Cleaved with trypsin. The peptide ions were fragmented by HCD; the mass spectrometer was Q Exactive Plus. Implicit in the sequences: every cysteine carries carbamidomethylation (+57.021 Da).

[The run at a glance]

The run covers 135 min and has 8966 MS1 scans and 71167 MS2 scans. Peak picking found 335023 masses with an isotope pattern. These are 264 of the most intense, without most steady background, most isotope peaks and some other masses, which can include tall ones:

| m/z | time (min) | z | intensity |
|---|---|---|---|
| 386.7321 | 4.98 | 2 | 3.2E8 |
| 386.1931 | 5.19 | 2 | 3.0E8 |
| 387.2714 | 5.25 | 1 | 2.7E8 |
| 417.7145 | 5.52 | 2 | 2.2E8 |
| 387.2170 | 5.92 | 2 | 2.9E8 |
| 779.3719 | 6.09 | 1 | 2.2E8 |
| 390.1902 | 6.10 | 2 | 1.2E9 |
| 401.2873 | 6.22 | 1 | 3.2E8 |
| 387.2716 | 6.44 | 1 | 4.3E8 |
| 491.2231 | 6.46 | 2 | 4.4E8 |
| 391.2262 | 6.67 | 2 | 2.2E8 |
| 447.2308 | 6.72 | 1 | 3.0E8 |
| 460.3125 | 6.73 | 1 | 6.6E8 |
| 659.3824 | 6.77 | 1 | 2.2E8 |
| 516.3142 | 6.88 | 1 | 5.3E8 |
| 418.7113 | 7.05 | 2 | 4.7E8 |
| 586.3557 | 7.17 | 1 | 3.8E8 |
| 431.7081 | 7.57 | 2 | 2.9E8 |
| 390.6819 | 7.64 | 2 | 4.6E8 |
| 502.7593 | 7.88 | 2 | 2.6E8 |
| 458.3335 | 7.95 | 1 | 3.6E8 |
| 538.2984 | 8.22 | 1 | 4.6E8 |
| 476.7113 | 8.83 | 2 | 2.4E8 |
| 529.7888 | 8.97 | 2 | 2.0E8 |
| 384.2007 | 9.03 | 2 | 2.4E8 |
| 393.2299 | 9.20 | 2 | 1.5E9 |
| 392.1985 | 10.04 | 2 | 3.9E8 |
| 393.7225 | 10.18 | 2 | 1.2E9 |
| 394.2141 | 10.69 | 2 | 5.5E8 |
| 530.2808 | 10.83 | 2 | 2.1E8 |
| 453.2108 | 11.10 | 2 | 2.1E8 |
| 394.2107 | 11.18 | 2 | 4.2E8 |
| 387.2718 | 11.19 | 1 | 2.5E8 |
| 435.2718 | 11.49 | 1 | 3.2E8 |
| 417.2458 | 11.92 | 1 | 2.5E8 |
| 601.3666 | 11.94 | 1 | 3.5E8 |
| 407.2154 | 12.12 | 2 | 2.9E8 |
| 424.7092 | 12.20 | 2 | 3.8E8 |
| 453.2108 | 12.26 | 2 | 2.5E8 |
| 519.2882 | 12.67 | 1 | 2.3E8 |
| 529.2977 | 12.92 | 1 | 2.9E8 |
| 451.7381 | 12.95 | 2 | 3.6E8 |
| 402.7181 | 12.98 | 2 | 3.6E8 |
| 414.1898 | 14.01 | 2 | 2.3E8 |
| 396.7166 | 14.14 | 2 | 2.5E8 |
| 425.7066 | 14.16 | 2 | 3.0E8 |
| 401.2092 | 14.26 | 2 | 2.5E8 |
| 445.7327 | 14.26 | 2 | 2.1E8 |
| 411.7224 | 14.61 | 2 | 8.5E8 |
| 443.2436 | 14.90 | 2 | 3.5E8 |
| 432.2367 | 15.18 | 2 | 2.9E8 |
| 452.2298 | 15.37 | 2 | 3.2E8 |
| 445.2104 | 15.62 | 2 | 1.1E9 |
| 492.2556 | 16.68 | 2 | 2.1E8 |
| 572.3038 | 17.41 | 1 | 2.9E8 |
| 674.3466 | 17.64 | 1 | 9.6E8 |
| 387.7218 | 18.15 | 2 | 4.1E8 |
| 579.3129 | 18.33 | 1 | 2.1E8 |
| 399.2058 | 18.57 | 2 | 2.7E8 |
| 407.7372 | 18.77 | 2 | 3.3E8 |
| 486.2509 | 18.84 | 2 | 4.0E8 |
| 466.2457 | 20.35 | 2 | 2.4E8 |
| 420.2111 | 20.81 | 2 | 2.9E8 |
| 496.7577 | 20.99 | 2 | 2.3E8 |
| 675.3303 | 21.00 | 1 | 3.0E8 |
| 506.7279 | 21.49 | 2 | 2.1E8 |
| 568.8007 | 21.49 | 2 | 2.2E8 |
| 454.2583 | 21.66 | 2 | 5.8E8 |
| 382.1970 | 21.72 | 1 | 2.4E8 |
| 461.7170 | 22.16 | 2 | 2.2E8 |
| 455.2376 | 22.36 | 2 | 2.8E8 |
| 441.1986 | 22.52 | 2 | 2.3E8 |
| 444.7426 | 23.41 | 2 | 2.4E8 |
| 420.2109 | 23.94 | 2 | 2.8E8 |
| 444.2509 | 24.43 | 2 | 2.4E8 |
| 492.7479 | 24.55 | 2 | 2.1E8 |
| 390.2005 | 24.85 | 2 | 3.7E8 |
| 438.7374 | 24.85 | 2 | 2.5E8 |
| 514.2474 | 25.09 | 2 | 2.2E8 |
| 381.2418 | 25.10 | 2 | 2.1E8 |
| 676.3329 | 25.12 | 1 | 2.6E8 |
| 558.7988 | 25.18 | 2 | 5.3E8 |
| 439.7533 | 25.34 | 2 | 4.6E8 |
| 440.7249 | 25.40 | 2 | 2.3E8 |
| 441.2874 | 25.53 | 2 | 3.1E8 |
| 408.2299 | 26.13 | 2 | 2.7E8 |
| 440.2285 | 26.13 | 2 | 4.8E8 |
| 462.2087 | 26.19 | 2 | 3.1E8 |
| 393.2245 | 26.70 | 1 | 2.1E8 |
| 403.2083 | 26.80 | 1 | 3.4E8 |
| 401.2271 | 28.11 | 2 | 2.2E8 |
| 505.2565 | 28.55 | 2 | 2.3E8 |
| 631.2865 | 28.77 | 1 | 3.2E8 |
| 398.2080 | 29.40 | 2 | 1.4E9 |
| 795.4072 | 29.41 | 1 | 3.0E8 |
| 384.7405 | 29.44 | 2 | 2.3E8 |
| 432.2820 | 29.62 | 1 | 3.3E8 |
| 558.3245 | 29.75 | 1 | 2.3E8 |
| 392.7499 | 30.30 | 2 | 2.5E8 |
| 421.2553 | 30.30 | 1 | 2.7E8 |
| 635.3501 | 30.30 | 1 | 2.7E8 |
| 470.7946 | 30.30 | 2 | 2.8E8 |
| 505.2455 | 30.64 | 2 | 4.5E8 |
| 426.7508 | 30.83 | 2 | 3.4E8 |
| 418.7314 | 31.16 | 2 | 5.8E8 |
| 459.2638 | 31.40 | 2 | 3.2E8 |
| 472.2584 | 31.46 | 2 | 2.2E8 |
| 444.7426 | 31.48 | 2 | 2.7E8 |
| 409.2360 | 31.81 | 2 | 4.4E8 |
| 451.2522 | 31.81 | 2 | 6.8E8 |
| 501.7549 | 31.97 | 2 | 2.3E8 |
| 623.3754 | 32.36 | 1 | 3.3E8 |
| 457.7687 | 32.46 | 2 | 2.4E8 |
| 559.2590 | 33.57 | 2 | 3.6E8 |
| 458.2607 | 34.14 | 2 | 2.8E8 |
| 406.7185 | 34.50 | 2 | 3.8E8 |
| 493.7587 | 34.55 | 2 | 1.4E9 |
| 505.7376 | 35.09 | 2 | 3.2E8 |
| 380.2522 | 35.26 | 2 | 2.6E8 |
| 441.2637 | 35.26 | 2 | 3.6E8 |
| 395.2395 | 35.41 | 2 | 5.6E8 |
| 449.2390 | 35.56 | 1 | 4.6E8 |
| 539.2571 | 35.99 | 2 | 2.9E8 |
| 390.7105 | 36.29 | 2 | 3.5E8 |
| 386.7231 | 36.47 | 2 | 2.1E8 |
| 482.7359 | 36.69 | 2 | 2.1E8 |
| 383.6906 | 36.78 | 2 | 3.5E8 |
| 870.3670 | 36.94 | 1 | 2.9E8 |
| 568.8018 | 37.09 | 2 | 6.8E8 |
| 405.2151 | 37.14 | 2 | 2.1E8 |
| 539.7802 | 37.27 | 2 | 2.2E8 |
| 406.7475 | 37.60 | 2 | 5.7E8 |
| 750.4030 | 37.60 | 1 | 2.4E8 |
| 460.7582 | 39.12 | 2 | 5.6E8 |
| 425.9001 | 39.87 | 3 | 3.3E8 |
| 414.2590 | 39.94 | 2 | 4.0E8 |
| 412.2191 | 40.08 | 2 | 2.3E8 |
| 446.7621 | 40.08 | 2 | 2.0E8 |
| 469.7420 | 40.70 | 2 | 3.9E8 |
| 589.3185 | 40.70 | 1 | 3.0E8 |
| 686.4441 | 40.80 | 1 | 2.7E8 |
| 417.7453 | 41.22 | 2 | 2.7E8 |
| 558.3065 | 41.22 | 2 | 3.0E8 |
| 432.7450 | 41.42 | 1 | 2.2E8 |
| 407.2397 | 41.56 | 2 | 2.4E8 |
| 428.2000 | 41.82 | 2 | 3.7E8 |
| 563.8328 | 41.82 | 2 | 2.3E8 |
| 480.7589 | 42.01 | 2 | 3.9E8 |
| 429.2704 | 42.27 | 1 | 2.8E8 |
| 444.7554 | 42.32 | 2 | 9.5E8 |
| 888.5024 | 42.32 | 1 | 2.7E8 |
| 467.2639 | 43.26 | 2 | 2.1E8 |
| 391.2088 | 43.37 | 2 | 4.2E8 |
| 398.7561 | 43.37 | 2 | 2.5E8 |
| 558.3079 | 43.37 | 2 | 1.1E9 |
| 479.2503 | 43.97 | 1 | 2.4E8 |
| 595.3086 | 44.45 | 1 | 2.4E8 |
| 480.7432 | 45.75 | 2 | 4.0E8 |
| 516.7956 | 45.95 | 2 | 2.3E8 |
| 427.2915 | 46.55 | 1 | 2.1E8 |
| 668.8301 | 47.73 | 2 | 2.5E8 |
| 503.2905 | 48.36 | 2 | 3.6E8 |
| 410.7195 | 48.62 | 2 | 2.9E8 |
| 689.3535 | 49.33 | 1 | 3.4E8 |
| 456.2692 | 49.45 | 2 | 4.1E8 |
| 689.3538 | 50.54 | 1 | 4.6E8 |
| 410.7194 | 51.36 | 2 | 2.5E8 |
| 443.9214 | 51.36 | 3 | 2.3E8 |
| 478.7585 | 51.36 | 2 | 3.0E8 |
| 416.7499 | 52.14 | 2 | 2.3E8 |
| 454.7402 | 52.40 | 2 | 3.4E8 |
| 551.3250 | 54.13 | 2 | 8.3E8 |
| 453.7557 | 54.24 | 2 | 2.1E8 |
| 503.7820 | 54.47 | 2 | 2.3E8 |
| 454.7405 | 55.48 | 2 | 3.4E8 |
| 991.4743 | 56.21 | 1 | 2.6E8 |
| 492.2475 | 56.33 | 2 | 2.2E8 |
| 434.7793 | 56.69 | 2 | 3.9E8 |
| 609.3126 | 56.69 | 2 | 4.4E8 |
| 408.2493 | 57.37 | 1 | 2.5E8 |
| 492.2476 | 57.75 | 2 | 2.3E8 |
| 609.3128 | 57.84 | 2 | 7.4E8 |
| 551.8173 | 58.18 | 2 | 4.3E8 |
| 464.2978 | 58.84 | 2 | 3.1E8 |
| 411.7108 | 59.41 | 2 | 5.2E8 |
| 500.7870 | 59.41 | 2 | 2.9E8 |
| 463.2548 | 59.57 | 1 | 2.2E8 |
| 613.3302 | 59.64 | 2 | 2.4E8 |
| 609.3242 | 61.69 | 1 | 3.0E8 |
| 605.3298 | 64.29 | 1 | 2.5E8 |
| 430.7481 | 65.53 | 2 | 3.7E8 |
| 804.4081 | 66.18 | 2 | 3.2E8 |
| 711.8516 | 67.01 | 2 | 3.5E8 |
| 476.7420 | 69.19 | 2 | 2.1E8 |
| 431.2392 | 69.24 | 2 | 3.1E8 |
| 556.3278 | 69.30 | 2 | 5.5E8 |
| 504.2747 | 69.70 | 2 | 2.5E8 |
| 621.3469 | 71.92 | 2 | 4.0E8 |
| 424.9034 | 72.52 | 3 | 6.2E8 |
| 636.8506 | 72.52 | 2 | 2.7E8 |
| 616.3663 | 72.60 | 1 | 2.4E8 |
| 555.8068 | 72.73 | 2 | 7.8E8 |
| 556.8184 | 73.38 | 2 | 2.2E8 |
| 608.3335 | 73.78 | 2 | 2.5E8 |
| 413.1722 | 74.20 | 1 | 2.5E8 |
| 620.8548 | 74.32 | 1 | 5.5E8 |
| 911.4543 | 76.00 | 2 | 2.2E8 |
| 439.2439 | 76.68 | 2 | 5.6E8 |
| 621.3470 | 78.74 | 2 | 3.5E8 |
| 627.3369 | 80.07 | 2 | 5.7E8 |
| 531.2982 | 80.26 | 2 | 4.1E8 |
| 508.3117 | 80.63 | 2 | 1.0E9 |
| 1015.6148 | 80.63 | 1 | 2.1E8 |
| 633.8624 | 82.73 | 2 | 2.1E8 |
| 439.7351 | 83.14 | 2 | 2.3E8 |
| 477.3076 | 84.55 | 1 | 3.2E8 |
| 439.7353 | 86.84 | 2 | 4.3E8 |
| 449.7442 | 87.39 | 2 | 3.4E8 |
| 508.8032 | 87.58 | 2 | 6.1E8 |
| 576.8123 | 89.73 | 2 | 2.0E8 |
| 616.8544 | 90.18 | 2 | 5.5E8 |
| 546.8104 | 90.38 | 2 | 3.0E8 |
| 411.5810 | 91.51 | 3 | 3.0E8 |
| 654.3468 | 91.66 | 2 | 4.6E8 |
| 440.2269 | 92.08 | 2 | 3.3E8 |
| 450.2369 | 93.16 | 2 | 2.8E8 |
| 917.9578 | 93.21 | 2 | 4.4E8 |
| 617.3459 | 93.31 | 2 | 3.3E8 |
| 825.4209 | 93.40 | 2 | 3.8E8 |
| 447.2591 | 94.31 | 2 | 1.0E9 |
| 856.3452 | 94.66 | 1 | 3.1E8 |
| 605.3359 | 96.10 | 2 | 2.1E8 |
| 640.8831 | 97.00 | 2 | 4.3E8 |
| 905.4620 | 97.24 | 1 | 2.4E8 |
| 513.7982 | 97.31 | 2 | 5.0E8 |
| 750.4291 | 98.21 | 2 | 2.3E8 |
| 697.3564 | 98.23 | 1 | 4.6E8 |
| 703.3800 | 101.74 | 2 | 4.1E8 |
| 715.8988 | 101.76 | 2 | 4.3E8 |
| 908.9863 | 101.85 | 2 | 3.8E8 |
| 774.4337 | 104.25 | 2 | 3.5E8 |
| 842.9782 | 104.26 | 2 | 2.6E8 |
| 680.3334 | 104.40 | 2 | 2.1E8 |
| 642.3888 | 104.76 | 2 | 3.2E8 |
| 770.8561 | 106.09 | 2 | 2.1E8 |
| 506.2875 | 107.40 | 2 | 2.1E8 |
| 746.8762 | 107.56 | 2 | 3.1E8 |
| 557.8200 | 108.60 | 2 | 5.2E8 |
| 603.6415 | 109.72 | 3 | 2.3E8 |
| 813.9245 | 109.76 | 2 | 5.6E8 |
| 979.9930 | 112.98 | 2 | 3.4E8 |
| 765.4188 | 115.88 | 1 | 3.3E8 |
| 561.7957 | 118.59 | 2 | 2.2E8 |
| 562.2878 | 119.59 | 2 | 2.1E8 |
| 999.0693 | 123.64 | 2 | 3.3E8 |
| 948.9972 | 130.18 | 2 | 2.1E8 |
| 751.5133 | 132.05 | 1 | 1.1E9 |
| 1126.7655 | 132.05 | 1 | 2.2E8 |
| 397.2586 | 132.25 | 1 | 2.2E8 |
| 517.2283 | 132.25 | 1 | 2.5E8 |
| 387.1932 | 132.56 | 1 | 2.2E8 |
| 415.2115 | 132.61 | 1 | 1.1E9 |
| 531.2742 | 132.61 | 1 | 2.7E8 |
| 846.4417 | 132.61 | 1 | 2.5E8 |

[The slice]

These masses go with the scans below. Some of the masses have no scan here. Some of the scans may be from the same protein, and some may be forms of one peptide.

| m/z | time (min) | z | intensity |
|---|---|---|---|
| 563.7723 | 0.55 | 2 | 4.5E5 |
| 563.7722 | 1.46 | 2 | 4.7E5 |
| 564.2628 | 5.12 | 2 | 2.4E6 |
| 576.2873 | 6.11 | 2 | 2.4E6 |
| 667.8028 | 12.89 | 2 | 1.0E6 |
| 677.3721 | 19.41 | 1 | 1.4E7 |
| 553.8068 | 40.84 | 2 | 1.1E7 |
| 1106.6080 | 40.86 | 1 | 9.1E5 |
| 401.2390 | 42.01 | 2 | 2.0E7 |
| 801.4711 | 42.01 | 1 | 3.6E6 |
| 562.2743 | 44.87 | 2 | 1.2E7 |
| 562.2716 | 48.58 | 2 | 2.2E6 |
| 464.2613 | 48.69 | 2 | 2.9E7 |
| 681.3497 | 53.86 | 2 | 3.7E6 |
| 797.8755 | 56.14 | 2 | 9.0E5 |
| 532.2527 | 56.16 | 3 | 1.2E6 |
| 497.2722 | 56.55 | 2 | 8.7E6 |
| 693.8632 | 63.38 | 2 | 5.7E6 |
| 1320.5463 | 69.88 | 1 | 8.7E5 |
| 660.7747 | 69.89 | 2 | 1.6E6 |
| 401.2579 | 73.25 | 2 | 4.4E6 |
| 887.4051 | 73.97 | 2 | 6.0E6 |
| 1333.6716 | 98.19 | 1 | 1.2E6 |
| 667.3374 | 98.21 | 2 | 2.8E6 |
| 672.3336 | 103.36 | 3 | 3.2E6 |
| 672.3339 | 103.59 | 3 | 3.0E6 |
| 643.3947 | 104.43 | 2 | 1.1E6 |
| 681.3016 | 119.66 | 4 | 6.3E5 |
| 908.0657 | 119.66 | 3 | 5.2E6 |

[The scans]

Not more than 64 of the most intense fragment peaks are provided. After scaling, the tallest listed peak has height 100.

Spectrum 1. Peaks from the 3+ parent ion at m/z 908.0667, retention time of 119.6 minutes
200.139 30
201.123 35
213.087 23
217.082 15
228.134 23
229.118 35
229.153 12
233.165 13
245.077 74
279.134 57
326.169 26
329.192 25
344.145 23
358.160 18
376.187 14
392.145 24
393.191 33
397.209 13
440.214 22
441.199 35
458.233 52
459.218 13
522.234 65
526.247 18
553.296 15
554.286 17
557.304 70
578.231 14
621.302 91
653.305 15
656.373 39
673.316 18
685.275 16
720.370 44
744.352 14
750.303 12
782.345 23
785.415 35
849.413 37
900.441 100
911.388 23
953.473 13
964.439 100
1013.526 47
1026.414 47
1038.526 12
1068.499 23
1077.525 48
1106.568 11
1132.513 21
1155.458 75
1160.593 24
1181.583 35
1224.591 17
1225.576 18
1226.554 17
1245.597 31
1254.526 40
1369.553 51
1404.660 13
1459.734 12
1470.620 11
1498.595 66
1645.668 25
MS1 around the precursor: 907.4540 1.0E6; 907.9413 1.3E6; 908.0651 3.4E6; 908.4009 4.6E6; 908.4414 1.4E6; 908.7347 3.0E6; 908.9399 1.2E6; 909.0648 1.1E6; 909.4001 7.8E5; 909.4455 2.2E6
Proposed peptide: FREGYEQ(deam)DEVDEFLDEVVEAM(ox)R
Probability correct: 99%
Interpreted peaks: 201.123 [int(EV-CO)]; 217.082 [int(Q(deam)D-CO)]; 229.118 [int(EV)]; 245.077 [int(Q(deam)D)]; 329.192 [y3-CH4SO]; 344.145 [int(DEV)]; 358.160 [int(LDE)]; 376.187 [int(FLD)]; 392.145 [int(DEF)]; 393.191 [y3]; 458.233 [y4-CH4SO]; 522.234 [y4]; 557.304 [y5-CH4SO]; 578.231 [b9++]; 621.302 [y5]; 653.305 [b5]; 656.373 [y6-CH4SO]; 685.275 [b11++]; 720.370 [y6]; 782.345 [b6]; 785.415 [y7-CH4SO]; 849.413 [y7]; 900.441 [y8-CH4SO]; 911.388 [b7]; 964.439 [y8]; 1013.526 [y9-CH4SO]; 1026.414 [b8]; 1077.525 [y9]; 1155.458 [b9]; 1160.593 [y10-CH4SO]; 1224.591 [y10]; 1254.526 [b10]; 1369.553 [b11]; 1404.660 [y12-CH4SO]; 1498.595 [b12]; 1645.668 [b13]

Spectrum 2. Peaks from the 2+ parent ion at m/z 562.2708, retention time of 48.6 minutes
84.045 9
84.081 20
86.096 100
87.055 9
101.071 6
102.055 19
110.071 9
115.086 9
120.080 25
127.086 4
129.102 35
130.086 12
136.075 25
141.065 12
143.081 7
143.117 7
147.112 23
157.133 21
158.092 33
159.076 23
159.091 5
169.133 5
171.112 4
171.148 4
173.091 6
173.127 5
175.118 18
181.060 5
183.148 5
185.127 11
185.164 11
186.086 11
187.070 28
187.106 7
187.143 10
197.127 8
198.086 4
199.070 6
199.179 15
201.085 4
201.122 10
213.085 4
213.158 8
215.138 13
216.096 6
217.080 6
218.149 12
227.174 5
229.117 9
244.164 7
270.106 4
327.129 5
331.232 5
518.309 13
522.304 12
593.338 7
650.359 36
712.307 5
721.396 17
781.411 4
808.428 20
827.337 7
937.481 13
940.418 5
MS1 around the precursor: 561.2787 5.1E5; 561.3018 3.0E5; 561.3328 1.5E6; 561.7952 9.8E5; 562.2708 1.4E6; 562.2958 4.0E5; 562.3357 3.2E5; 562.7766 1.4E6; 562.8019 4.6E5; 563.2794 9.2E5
Proposed peptide: GEESAGASFLR
Probability correct: 99%
Interpreted peaks: 84.045 [E-H2O immonium]; 86.096 [L/I immonium]; 102.055 [E immonium]; 120.080 [F immonium]; 158.092 [y1-NH3]; 159.076 [a2]; 175.118 [y1]; 187.070 [b2]; 198.086 [int(SAG-H2O)]; 199.070 [int(ES-H2O)]; 216.096 [int(SAG)]; 217.080 [int(ES)]; 522.304 [y4]; 593.338 [y5]; 650.359 [y6]; 721.396 [y7]; 808.428 [y8]

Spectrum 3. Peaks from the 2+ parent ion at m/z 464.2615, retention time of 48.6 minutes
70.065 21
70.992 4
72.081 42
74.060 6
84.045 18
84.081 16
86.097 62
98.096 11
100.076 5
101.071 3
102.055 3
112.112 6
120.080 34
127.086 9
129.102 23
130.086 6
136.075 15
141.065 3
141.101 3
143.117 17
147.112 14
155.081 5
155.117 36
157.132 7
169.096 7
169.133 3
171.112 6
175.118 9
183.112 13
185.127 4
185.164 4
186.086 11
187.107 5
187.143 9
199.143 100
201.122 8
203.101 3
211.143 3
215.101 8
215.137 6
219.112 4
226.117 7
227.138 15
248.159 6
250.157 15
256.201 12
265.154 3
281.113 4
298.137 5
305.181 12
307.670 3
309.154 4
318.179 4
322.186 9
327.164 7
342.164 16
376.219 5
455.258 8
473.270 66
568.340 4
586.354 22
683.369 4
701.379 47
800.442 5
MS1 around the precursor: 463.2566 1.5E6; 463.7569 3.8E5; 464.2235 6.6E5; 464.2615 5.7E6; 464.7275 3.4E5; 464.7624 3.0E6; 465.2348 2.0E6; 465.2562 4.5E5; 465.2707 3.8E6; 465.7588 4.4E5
Proposed peptide: (+26)-TVDLPAGTK
Probability correct: 80%
Interpreted peaks: 70.065 [P immonium]; 72.081 [V immonium]; 74.060 [T immonium]; 84.081 [K-NH3 immonium]; 86.097 [L/I immonium]; 100.076 [a1]; 129.102 [y1-H2O]; 130.086 [y1-NH3]; 141.101 [int(PA-CO)]; 147.112 [y1]; 169.096 [int(PA)]; 187.107 [int(VD-CO)]; 199.143 [a2]; 211.143 [int(LP)]; 215.101 [int(VD)]; 226.117 [int(PAG)]; 227.138 [b2]; 248.159 [y2]; 305.181 [y3]; 327.164 [int(PAGT)]; 342.164 [b3]; 376.219 [y4]; 473.270 [y5]; 568.340 [y6-H2O]; 586.354 [y6]; 683.369 [y7-H2O]; 701.379 [y7]; 800.442 [y8]

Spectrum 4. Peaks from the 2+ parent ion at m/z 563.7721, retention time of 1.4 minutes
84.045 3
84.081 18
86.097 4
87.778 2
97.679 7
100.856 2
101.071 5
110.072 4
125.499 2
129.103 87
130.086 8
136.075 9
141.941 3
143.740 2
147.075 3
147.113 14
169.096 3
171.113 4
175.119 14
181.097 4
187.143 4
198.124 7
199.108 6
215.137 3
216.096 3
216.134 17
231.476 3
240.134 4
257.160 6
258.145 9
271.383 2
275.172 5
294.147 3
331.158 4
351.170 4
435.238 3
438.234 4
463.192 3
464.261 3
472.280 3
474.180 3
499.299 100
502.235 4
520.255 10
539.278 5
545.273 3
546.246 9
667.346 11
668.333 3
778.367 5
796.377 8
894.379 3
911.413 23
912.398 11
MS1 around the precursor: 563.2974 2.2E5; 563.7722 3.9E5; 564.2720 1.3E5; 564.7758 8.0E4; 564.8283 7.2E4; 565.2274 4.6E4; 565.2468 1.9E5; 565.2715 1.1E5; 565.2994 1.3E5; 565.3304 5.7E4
Proposed peptide: SKDQ(deam)GATYQK
Probability correct: 98%
Interpreted peaks: 84.045 [Q-NH3 immonium]; 84.081 [K-NH3 immonium]; 101.071 [Q immonium]; 129.103 [y1-H2O]; 130.086 [y1-NH3]; 136.075 [Y immonium]; 147.113 [y1]; 198.124 [b2-H2O]; 199.108 [b2-NH3]; 216.134 [b2]; 257.160 [y2-H2O]; 258.145 [y2-NH3]; 275.172 [y2]; 331.158 [b3]; 438.234 [y3]; 520.255 [y9++]; 539.278 [y4]; 667.346 [y6]; 778.367 [y7-H2O]; 796.377 [y7]; 894.379 [y8-NH3]; 911.413 [y8]

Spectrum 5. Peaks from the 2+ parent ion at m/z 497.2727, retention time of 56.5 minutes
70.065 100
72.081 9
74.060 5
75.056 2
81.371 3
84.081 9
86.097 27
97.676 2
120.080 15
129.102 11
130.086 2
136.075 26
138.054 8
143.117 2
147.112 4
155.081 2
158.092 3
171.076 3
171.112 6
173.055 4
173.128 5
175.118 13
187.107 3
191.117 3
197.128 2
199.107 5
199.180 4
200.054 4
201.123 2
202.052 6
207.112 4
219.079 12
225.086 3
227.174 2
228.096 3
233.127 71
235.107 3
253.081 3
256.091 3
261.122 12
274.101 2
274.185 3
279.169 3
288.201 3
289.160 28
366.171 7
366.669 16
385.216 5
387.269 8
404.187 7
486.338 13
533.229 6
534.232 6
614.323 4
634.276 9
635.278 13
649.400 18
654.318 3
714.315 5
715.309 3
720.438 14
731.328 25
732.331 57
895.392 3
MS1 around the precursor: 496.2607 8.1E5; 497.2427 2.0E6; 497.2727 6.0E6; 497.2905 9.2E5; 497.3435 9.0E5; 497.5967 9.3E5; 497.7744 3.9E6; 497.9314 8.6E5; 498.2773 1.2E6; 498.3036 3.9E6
Proposed peptide: GN(deam)TAYVLVR
Probability correct: 99%
Interpreted peaks: 72.081 [V immonium]; 74.060 [T immonium]; 86.097 [L/I immonium]; 136.075 [Y immonium]; 158.092 [y1-NH3]; 173.055 [b2]; 175.118 [y1]; 256.091 [b3-H2O]; 274.101 [b3]; 274.185 [y2]; 387.269 [y3]; 486.338 [y4]; 649.400 [y5]; 720.438 [y6]

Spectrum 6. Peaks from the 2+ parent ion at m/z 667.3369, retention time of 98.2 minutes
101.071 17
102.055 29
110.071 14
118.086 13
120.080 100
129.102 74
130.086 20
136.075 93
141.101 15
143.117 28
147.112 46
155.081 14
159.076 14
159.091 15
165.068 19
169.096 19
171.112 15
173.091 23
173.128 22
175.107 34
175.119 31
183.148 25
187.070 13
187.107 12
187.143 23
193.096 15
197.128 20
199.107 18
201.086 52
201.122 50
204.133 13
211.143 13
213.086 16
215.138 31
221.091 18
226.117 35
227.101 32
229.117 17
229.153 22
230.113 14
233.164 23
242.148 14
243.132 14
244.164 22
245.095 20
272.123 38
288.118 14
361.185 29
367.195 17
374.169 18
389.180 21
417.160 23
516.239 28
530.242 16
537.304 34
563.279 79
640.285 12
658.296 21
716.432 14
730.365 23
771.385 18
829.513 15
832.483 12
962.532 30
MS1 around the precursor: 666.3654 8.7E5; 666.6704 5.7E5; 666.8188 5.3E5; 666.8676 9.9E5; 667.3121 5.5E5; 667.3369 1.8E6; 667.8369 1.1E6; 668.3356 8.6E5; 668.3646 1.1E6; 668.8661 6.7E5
Proposed peptide: TGEEIQIPAGYGV
Probability correct: 99%
Interpreted peaks: 101.071 [Q immonium]; 102.055 [E immonium]; 118.086 [y1]; 136.075 [Y immonium]; 159.076 [b2]; 175.107 [y2]; 226.117 [int(PAG)]; 288.118 [b3]; 389.180 [int(PAGY)]; 417.160 [b4]; 530.242 [b5]; 563.279 [y6]; 640.285 [b6-H2O]; 658.296 [b6]; 771.385 [b7]

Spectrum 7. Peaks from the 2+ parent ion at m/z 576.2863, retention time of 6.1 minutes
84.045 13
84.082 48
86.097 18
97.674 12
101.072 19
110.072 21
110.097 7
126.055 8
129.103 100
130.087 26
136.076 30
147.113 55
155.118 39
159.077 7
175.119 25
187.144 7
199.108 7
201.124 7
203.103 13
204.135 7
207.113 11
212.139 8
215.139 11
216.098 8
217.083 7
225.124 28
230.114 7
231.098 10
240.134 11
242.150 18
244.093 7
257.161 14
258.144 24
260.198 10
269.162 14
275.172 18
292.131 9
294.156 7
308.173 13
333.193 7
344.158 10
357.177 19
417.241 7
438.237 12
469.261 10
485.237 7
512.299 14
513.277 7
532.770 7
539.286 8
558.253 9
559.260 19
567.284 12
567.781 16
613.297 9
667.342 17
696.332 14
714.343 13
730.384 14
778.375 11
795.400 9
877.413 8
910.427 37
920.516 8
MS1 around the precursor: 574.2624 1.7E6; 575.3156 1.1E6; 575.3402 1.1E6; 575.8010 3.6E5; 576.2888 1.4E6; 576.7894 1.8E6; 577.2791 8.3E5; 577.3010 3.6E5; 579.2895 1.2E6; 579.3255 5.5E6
Relative to scan 4, this peptide measures about 25.03 Da heavier. The peaks in common include scan 4's y1, y2, y3, y4 and y6.
Proposed peptide: (+26)-SKDQGATYQK
Probability correct: 85%
Interpreted peaks: 84.045 [Q-NH3 immonium]; 84.082 [K-NH3 immonium]; 101.072 [Q immonium]; 129.103 [y1-H2O]; 130.087 [y1-NH3]; 136.076 [Y immonium]; 147.113 [y1]; 225.124 [b2-NH3]; 230.114 [int(GAT)]; 242.150 [b2]; 257.161 [y2-H2O]; 258.144 [y2-NH3]; 275.172 [y2]; 357.177 [b3]; 438.237 [y3]; 485.237 [b4]; 539.286 [y4]; 567.284 [precursor-H2O++]; 567.781 [precursor-NH3++]; 613.297 [b6]; 667.342 [y6]; 696.332 [b7-H2O]; 714.343 [b7]; 778.375 [y7-NH3]; 795.400 [y7]; 877.413 [b8]; 910.427 [y8]

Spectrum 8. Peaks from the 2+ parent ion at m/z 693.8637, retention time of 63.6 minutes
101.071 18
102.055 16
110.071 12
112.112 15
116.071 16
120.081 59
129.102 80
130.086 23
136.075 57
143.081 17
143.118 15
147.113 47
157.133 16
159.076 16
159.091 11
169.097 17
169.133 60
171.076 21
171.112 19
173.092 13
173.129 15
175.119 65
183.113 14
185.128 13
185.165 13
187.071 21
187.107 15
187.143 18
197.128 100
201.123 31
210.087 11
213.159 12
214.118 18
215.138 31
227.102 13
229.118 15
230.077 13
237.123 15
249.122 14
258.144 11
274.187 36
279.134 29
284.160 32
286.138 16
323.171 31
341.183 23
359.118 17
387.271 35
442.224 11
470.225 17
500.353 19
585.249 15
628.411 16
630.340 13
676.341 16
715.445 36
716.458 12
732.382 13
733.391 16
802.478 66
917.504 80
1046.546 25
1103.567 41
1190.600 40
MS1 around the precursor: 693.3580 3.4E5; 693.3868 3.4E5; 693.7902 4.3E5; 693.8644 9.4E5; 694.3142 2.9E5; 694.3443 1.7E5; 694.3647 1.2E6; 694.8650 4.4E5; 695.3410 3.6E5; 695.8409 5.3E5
Proposed peptide: (+26)-LGSGEDSSQIIVR
Probability correct: 90%
Interpreted peaks: 101.071 [Q immonium]; 102.055 [E immonium]; 112.112 [a1]; 159.076 [int(GE-CO)]; 169.133 [a2]; 175.119 [y1]; 185.165 [int(IV-CO)]; 187.071 [int(GE)]; 197.128 [b2]; 213.159 [int(IV)]; 274.187 [y2]; 284.160 [b3]; 323.171 [b4-H2O]; 341.183 [b4]; 387.271 [y3]; 470.225 [b5]; 500.353 [y4]; 585.249 [b6]; 628.411 [y5]; 715.445 [y6]; 802.478 [y7]; 917.504 [y8]; 1046.546 [y9]; 1103.567 [y10]; 1190.600 [y11]

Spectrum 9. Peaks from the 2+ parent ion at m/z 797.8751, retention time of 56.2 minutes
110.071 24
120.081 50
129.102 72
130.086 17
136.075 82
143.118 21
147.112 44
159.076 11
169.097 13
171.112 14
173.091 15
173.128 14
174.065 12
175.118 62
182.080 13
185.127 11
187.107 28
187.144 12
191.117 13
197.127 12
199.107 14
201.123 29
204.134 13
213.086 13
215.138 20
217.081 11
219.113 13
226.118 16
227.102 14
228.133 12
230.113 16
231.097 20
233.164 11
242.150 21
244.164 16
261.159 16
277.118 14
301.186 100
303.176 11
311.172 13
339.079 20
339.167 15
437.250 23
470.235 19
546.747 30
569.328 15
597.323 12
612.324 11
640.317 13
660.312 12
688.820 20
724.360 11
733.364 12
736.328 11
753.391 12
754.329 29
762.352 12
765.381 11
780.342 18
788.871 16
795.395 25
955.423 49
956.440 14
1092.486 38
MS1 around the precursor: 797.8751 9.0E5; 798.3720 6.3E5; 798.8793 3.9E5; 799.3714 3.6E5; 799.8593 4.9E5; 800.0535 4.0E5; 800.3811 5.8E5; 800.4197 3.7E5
Proposed peptide: AFGGGLHCATADVYR
Probability correct: 99%
Interpreted peaks: 110.071 [H immonium]; 120.081 [F immonium]; 136.075 [Y immonium]; 175.118 [y1]; 191.117 [a2]; 219.113 [b2]; 228.133 [int(GGL)]; 437.250 [y3]; 546.747 [y9++]; 612.324 [a7]; 640.317 [b7]; 660.312 [y12++]; 688.820 [y13++]; 724.360 [y6]; 762.352 [y14++]; 788.871 [precursor-H2O++]; 795.395 [y7]; 955.423 [y8]; 1092.486 [y9]

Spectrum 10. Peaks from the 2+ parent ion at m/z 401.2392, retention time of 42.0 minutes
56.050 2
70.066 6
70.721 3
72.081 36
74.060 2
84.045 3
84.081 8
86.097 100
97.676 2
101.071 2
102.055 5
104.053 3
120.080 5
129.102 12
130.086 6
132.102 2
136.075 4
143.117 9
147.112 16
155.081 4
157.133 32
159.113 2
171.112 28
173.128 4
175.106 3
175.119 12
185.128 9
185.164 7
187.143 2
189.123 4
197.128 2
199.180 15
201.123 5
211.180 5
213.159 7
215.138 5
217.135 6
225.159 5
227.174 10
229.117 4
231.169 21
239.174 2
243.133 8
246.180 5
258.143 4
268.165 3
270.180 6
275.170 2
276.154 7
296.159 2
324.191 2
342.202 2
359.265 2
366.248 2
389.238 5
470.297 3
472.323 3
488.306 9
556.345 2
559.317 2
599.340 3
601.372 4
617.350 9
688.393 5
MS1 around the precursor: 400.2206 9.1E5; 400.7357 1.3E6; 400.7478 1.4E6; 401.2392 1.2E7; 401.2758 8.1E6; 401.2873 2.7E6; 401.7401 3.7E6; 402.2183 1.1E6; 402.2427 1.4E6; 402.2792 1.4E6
Proposed peptide: LAEELVK
Probability correct: 90%
Interpreted peaks: 72.081 [V immonium]; 84.045 [E-H2O immonium]; 84.081 [K-NH3 immonium]; 86.097 [L/I immonium]; 102.055 [E immonium]; 129.102 [y1-H2O]; 130.086 [y1-NH3]; 147.112 [y1]; 157.133 [a2]; 185.128 [b2]; 185.164 [int(LV-CO)]; 213.159 [int(LV)]; 215.138 [int(EL-CO)]; 243.133 [int(EL)]; 246.180 [y2]; 296.159 [b3-H2O]; 324.191 [int(ELV-H2O)]; 342.202 [int(ELV)]; 359.265 [y3]; 470.297 [y4-H2O]; 488.306 [y4]; 599.340 [y5-H2O]; 617.350 [y5]

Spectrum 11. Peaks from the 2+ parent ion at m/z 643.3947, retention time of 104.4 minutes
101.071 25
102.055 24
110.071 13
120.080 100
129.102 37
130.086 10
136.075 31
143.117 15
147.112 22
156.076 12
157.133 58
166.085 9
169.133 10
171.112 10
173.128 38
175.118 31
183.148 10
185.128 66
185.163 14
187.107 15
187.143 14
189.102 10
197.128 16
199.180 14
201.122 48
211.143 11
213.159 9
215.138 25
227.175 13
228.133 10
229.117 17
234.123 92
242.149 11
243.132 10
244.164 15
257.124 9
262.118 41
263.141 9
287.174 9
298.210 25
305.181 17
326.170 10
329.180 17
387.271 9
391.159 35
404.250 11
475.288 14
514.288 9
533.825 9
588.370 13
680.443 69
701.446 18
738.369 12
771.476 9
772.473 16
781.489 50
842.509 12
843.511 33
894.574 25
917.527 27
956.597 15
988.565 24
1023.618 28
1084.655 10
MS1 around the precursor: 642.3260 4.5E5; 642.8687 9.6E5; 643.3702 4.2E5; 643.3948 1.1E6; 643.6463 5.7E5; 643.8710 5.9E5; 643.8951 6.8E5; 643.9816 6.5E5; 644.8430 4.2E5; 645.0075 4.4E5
Proposed peptide: ALLASEIIAVTGK
Probability correct: 90%
Interpreted peaks: 102.055 [E immonium]; 129.102 [y1-H2O]; 130.086 [y1-NH3]; 147.112 [y1]; 157.133 [a2]; 185.128 [b2]; 187.107 [y2-NH3]; 287.174 [y3-H2O]; 298.210 [b3]; 305.181 [y3]; 329.180 [int(AVTG)]; 404.250 [y4]; 475.288 [y5]; 588.370 [y6]; 917.527 [y9]; 988.565 [y10]

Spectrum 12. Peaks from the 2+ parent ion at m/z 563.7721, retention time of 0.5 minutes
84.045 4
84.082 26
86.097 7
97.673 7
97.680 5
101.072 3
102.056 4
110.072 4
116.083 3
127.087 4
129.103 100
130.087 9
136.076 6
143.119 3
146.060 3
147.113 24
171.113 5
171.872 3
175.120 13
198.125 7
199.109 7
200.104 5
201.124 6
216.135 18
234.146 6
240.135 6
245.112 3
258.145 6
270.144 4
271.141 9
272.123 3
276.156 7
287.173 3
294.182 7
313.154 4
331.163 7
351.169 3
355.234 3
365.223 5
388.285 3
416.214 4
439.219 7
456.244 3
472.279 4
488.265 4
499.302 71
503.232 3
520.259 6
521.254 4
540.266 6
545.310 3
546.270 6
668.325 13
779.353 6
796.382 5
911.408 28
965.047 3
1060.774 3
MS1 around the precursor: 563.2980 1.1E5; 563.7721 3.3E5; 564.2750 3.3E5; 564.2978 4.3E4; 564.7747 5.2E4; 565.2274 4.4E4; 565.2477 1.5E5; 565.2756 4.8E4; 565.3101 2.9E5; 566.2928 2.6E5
Same precursor as scan 4. A modification may sit on another residue here, which would move the fragments between the two sites. The peaks in common include scan 4's b2, b3, y1, y7, y8 and y9++.
Proposed peptide: SKDQGATYQ(deam)K
Probability correct: 99%
Interpreted peaks: 84.045 [Q-NH3 immonium]; 84.082 [K-NH3 immonium]; 101.072 [Q immonium]; 129.103 [y1-H2O]; 130.087 [y1-NH3]; 136.076 [Y immonium]; 147.113 [y1]; 198.125 [b2-H2O]; 199.109 [b2-NH3]; 216.135 [b2]; 258.145 [y2-H2O]; 276.156 [y2]; 313.154 [b3-H2O]; 331.163 [b3]; 439.219 [y3]; 520.259 [y9++]; 540.266 [y4]; 668.325 [y6]; 779.353 [y7-NH3]; 796.382 [y7]; 911.408 [y8]

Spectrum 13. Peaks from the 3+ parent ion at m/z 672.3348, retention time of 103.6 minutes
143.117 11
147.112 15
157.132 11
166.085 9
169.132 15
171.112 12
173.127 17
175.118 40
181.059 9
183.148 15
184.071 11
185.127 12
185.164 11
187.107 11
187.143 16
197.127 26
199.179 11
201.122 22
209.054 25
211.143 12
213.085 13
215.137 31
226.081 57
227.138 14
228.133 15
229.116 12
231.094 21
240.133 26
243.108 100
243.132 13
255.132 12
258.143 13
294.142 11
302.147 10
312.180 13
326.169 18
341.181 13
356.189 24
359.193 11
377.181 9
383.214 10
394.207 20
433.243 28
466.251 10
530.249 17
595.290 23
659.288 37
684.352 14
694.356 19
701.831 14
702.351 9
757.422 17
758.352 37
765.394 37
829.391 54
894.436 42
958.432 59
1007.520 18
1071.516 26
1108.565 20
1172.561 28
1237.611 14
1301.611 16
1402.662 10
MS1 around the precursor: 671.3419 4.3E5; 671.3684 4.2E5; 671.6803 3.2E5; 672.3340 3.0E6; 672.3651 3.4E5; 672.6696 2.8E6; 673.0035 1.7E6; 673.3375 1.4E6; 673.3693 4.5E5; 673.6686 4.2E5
Proposed peptide: NQIGSLTETLEAVEM(ox)AHR
Probability correct: 99%
Interpreted peaks: 143.117 [int(IG-CO)]; 171.112 [int(IG)]; 173.127 [int(SL-CO)]; 175.118 [y1]; 187.143 [int(LT-CO)]; 197.127 [int(LT-H2O)]; 201.122 [int(SL)]; 213.085 [int(TE-H2O)]; 215.137 [int(LT)]; 226.081 [b2-NH3]; 229.116 [int(VE)]; 231.094 [int(TE)]; 240.133 [int(IGS-H2O)]; 243.108 [b2]; 243.132 [int(LE)]; 258.143 [int(IGS)]; 312.180 [y2]; 356.189 [b3]; 359.193 [int(GSLT)]; 383.214 [y3]; 466.251 [y4-CH4SO]; 530.249 [y4]; 595.290 [y5-CH4SO]; 659.288 [y5]; 694.356 [y6-CH4SO]; 701.831 [y12++]; 758.352 [y6]; 765.394 [y7-CH4SO]; 829.391 [y7]; 894.436 [y8-CH4SO]; 958.432 [y8]; 1007.520 [y9-CH4SO]; 1071.516 [y9]; 1108.565 [y10-CH4SO]; 1172.561 [y10]; 1237.611 [y11-CH4SO]; 1301.611 [y11]; 1402.662 [y12]

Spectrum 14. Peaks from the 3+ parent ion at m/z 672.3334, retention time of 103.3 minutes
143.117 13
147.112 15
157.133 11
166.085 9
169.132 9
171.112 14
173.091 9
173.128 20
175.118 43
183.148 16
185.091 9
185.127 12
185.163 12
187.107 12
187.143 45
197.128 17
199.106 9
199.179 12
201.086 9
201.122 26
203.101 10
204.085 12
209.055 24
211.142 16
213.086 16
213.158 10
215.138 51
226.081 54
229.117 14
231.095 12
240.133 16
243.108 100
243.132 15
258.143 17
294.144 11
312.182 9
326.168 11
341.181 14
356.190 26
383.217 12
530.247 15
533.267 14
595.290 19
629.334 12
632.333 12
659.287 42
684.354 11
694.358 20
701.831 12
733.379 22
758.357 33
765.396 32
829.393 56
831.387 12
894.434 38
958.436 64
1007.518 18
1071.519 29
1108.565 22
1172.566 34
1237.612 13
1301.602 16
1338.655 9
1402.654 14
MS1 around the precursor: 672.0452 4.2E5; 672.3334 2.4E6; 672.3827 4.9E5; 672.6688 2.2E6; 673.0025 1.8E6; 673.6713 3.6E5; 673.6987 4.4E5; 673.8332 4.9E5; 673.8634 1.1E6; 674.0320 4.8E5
The same precursor as scan 13 and at about the same time. The peaks in common include that scan's y6, y7, y8, y9, y10, y11, y12 and y12++.
Proposed peptide: NQIGSLTETLEAVEM(ox)AHR
Probability correct: 99%
Interpreted peaks: 143.117 [int(IG-CO)]; 171.112 [int(IG)]; 173.091 [int(EA-CO)]; 173.128 [int(SL-CO)]; 175.118 [y1]; 187.143 [int(LT-CO)]; 197.128 [int(LT-H2O)]; 201.086 [int(EA)]; 201.122 [int(SL)]; 203.101 [int(TE-CO)]; 213.086 [int(TE-H2O)]; 215.138 [int(LT)]; 226.081 [b2-NH3]; 229.117 [int(VE)]; 231.095 [int(TE)]; 240.133 [int(IGS-H2O)]; 243.108 [b2]; 243.132 [int(LE)]; 258.143 [int(IGS)]; 356.190 [b3]; 383.217 [y3]; 530.247 [y4]; 595.290 [y5-CH4SO]; 659.287 [y5]; 694.358 [y6-CH4SO]; 701.831 [y12++]; 758.357 [y6]; 765.396 [y7-CH4SO]; 829.393 [y7]; 894.434 [y8-CH4SO]; 958.436 [y8]; 1007.518 [y9-CH4SO]; 1071.519 [y9]; 1108.565 [y10-CH4SO]; 1172.566 [y10]; 1237.612 [y11-CH4SO]; 1301.602 [y11]; 1338.655 [y12-CH4SO]; 1402.654 [y12]

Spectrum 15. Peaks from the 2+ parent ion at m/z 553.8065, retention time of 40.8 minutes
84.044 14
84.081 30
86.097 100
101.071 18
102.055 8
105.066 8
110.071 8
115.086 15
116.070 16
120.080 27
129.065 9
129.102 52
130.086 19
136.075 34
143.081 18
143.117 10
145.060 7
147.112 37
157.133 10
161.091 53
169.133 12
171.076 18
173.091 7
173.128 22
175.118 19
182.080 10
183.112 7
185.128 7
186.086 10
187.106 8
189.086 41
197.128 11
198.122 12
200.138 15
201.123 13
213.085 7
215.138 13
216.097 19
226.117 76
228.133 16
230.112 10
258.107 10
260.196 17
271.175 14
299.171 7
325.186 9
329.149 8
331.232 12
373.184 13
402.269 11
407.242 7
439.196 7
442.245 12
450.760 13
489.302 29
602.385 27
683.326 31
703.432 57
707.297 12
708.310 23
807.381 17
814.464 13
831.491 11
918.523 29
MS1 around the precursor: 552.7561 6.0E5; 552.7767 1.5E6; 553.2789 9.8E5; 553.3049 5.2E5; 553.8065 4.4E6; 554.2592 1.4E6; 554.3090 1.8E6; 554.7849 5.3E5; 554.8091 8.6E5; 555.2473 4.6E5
Proposed peptide: TSSQTLSAALK
Probability correct: 99%
Interpreted peaks: 84.044 [Q-NH3 immonium]; 84.081 [K-NH3 immonium]; 86.097 [L/I immonium]; 101.071 [Q immonium]; 115.086 [int(AA-CO)]; 129.102 [y1-H2O]; 130.086 [y1-NH3]; 143.081 [int(AA)]; 147.112 [y1]; 157.133 [int(AL-CO)]; 161.091 [a2]; 171.076 [b2-H2O]; 173.128 [int(LS-CO)]; 183.112 [int(LS-H2O)]; 185.128 [int(AL)]; 189.086 [b2]; 197.128 [int(TL-H2O)]; 201.123 [int(LS)]; 215.138 [int(TL)]; 216.097 [int(SQ)]; 230.112 [int(QT)]; 258.107 [b3-H2O]; 260.196 [y2]; 331.232 [y3]; 402.269 [y4]; 407.242 [y8-H2O++]; 450.760 [y9-H2O++]; 489.302 [y5]; 602.385 [y6]; 703.432 [y7]; 814.464 [y8-NH3]; 831.491 [y8]; 918.523 [y9]

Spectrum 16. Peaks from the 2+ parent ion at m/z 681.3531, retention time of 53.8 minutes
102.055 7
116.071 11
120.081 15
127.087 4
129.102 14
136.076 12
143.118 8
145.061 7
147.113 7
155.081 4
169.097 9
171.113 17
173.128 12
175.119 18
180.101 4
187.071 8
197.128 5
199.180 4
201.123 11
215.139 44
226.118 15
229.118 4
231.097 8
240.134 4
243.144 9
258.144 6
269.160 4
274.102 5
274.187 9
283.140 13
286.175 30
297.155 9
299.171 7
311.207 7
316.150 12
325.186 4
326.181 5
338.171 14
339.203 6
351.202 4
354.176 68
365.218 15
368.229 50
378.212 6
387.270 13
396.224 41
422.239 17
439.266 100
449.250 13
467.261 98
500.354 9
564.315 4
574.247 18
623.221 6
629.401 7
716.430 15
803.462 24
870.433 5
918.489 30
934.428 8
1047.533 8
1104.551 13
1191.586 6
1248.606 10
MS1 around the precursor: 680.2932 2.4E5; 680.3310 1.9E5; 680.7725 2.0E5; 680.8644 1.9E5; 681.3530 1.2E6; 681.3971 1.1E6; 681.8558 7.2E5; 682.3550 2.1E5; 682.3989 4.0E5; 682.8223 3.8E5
Compared with scan 8, this peptide measures about 25.02 Da lighter. The peaks in common include scan 8's y1, y2, y3 and y4.
Proposed peptide: LGSGEDSSQ(deam)IIVR
Probability correct: 90%
Interpreted peaks: 102.055 [E immonium]; 143.118 [a2]; 171.113 [b2]; 175.119 [y1]; 240.134 [b3-H2O]; 258.144 [b3]; 274.102 [int(SGE)]; 274.187 [y2]; 297.155 [b4-H2O]; 387.270 [y3]; 500.354 [y4]; 629.401 [y5]; 716.430 [y6]; 803.462 [y7]; 918.489 [y8]; 1047.533 [y9]; 1104.551 [y10]; 1191.586 [y11]; 1248.606 [y12]

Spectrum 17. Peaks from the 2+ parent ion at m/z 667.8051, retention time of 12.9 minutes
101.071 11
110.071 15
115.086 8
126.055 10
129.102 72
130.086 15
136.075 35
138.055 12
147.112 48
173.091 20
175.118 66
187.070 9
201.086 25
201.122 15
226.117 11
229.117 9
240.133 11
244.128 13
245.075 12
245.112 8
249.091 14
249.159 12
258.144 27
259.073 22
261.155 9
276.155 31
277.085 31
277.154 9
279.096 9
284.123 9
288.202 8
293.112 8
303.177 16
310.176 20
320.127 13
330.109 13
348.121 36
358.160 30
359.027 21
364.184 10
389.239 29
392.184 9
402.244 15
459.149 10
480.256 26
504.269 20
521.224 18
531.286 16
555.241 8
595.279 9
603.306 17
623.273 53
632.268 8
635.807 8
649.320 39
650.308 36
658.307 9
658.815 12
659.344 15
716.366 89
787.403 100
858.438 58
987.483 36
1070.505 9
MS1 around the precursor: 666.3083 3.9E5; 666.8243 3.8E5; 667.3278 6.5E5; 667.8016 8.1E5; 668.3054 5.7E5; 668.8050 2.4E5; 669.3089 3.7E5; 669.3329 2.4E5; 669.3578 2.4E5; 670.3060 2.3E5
Proposed peptide: AEM(ox)EAAGQEVQR
Probability correct: 99%
Interpreted peaks: 101.071 [Q immonium]; 173.091 [a2]; 175.118 [y1]; 201.086 [b2]; 201.122 [int(EV-CO)]; 229.117 [int(EV)]; 249.091 [int(EM(ox)-CO)]; 259.073 [int(EM(ox)-H2O)]; 277.085 [int(EM(ox))]; 284.123 [b3-CH4SO]; 303.177 [y2]; 320.127 [a3]; 330.109 [b3-H2O]; 348.121 [b3]; 402.244 [y3]; 459.149 [b4-H2O]; 531.286 [y4]; 555.241 [b6-CH4SO]; 623.273 [y11-H2O++]; 635.807 [precursor-CH4SO++]; 659.344 [y5]; 716.366 [y6]; 787.403 [y7]; 858.438 [y8]; 987.483 [y9]

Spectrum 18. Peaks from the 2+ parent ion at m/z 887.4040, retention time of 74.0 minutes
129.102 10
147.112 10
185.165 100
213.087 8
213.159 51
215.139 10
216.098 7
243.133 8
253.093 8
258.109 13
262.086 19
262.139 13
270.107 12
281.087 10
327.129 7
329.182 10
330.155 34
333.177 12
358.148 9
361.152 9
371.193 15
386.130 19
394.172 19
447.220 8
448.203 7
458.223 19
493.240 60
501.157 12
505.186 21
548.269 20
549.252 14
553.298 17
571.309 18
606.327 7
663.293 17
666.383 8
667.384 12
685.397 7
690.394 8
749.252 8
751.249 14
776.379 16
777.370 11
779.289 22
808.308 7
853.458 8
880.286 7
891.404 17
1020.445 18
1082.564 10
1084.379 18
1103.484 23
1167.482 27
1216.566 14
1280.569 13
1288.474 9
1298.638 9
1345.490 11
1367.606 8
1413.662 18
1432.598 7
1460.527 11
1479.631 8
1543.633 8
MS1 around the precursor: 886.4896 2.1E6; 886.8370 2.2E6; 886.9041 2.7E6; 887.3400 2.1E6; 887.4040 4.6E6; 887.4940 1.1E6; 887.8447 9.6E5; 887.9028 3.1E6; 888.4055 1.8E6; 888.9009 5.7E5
Proposed peptide: M(ox)NVDTDTQYAFTRPV
Probability correct: 85%
Interpreted peaks: 215.139 [y2]; 262.086 [b2]; 361.152 [b3]; 690.394 [y6]; 853.458 [y7]; 1082.564 [y9]; 1298.638 [y11]; 1413.662 [y12]

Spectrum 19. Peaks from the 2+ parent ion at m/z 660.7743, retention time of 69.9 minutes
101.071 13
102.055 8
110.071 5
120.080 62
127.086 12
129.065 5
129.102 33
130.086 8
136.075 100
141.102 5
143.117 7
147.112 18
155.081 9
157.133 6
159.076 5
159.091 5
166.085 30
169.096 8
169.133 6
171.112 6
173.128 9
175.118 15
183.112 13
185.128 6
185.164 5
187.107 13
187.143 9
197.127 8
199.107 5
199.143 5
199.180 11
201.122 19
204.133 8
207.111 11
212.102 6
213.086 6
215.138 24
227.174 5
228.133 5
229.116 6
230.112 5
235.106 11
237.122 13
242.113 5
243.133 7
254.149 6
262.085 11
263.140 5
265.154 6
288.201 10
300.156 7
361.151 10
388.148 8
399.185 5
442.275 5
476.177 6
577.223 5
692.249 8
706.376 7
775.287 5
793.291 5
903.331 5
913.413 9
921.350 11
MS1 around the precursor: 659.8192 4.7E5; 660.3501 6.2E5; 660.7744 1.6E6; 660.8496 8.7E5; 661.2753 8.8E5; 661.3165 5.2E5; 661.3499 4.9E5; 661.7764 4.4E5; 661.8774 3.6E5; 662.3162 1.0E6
Proposed peptide: M(ox)NVDTDTQYAF
Probability correct: 99%
Interpreted peaks: 101.071 [Q immonium]; 120.080 [F immonium]; 136.075 [Y immonium]; 166.085 [y1]; 237.122 [y2]; 262.085 [b2]; 361.151 [b3]; 476.177 [b4]; 577.223 [b5]; 692.249 [b6]; 775.287 [b7-H2O]; 793.291 [b7]; 921.350 [b8]

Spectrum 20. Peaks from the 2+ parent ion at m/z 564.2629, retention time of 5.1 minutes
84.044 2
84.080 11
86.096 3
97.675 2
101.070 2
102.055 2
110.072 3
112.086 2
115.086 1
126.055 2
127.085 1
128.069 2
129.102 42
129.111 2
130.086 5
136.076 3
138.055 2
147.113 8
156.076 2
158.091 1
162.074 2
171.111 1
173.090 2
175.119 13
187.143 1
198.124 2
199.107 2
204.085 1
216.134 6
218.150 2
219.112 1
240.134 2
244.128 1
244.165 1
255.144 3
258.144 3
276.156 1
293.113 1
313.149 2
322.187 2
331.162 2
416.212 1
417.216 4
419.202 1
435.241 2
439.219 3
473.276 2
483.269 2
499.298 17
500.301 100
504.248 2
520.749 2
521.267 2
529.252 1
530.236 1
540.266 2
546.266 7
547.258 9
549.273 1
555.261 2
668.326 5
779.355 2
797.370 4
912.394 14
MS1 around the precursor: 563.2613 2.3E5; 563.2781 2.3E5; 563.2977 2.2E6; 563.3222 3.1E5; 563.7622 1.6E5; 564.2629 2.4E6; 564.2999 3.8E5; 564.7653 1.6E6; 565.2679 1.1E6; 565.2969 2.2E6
Relative to scan 4, this peptide measures about 0.98 Da heavier. Shared peaks include that scan's b2, b3 and y1. Shifted by that mass: scan 4's y2 to 276.156, y3 to 439.219, y4 to 540.266, y6 to 668.326, y7 to 797.370.
Proposed peptide: SKDQ(deam)GATYQ(deam)K
Probability correct: 99%
Interpreted peaks: 84.080 [K-NH3 immonium]; 129.102 [y1-H2O]; 130.086 [y1-NH3]; 136.076 [Y immonium]; 147.113 [y1]; 198.124 [b2-H2O]; 199.107 [b2-NH3]; 216.134 [b2]; 258.144 [y2-H2O]; 276.156 [y2]; 313.149 [b3-H2O]; 331.162 [b3]; 439.219 [y3]; 520.749 [y9++]; 540.266 [y4]; 555.261 [precursor-H2O++]; 668.326 [y6]; 779.355 [y7-H2O]; 797.370 [y7]; 912.394 [y8]

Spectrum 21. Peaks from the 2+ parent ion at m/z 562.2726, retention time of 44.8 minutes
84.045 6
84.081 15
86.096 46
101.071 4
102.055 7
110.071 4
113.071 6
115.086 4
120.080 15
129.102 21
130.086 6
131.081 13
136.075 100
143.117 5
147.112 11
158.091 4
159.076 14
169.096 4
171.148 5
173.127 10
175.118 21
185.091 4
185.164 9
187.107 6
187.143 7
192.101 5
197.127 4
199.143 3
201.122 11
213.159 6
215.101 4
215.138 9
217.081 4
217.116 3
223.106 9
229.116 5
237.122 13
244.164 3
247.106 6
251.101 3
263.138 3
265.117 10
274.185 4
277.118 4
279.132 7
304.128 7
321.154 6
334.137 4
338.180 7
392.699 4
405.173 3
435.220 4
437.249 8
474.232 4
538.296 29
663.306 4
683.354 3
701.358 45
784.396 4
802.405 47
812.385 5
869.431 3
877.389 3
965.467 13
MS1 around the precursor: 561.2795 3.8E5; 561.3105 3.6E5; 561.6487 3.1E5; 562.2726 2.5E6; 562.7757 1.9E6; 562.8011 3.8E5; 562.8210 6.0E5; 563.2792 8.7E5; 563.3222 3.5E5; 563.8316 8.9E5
Proposed peptide: ASYTYTVYR
Probability correct: 99%
Interpreted peaks: 131.081 [a2]; 136.075 [Y immonium]; 158.091 [y1-NH3]; 159.076 [b2]; 173.127 [int(TV-CO)]; 175.118 [y1]; 201.122 [int(TV)]; 223.106 [int(SY-CO)]; 237.122 [int(YT-CO)]; 247.106 [int(YT-H2O)]; 251.101 [int(SY)]; 263.138 [int(VY)]; 265.117 [int(YT)]; 304.128 [b3-H2O]; 321.154 [y2-NH3]; 338.180 [y2]; 392.699 [y6-H2O++]; 405.173 [b4-H2O]; 437.249 [y3]; 474.232 [y7-H2O++]; 538.296 [y4]; 683.354 [y5-H2O]; 701.358 [y5]; 784.396 [y6-H2O]; 802.405 [y6]; 965.467 [y7]

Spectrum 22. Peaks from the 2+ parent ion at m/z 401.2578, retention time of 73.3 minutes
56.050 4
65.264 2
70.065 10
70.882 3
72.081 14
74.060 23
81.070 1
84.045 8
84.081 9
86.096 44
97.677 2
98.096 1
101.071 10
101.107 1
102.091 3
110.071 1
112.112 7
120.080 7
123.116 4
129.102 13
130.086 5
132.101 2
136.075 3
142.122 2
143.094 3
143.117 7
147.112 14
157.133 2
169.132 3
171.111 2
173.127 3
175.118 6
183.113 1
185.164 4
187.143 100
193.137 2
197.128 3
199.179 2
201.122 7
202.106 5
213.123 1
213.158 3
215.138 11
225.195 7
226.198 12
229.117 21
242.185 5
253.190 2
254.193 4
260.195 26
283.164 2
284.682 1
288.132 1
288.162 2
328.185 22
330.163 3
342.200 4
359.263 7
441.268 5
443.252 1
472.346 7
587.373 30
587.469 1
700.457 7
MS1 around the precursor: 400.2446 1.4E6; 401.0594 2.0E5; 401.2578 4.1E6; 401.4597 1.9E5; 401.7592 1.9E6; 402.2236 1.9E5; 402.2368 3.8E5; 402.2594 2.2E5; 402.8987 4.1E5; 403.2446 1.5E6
Proposed peptide: TLDLLVK
Probability correct: 80%
Competing matches: TLDLVLK (10%)
The order of two neighbouring residues is in doubt.
Interpreted peaks (first sequence): 72.081 [V immonium]; 74.060 [a1]; 84.081 [K-NH3 immonium]; 86.096 [L/I immonium]; 101.107 [K immonium]; 129.102 [y1-H2O]; 130.086 [y1-NH3]; 147.112 [y1]; 185.164 [int(LV-CO)]; 187.143 [a2]; 197.128 [b2-H2O]; 201.122 [int(LD-CO)]; 213.158 [int(LV)]; 215.138 [b2]; 229.117 [int(LD)]; 330.163 [b3]; 342.200 [int(LDL)]; 359.263 [y3]; 441.268 [int(DLLV)]; 443.252 [b4]; 472.346 [y4]; 587.373 [y5]; 700.457 [y6]

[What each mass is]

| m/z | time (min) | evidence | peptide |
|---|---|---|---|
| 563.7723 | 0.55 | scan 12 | SKDQGATYQ(deam)K |
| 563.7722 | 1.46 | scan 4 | SKDQ(deam)GATYQK |
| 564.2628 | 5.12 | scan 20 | SKDQ(deam)GATYQ(deam)K |
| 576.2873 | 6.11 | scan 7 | (+26)-SKDQGATYQK |
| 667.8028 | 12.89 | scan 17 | AEM(ox)EAAGQEVQR |
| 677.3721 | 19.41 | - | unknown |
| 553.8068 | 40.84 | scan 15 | TSSQTLSAALK |
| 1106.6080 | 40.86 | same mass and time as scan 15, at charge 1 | TSSQTLSAALK |
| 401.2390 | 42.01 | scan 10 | LAEELVK |
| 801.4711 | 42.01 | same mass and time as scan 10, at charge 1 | LAEELVK |
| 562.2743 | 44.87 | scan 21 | ASYTYTVYR |
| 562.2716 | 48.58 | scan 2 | GEESAGASFLR |
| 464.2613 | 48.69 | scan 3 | (+26)-TVDLPAGTK (uncertain) |
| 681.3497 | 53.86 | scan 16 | LGSGEDSSQ(deam)IIVR |
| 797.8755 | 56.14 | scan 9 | AFGGGLHCATADVYR |
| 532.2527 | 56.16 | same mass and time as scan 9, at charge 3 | AFGGGLHCATADVYR |
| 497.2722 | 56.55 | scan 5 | GN(deam)TAYVLVR |
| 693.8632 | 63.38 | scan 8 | (+26)-LGSGEDSSQIIVR |
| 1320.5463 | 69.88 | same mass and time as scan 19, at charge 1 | M(ox)NVDTDTQYAF |
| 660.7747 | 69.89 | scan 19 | M(ox)NVDTDTQYAF |
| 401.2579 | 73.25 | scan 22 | TLDLLVK (uncertain) |
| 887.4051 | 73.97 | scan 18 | M(ox)NVDTDTQYAFTRPV |
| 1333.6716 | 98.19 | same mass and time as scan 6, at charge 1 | TGEEIQIPAGYGV |
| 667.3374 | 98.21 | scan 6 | TGEEIQIPAGYGV |
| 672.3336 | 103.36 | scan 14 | NQIGSLTETLEAVEM(ox)AHR |
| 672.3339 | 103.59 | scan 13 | NQIGSLTETLEAVEM(ox)AHR |
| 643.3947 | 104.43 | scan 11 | ALLASEIIAVTGK |
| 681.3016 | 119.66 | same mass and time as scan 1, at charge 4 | FREGYEQ(deam)DEVDEFLDEVVEAM(ox)R |
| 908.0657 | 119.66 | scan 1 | FREGYEQ(deam)DEVDEFLDEVVEAM(ox)R |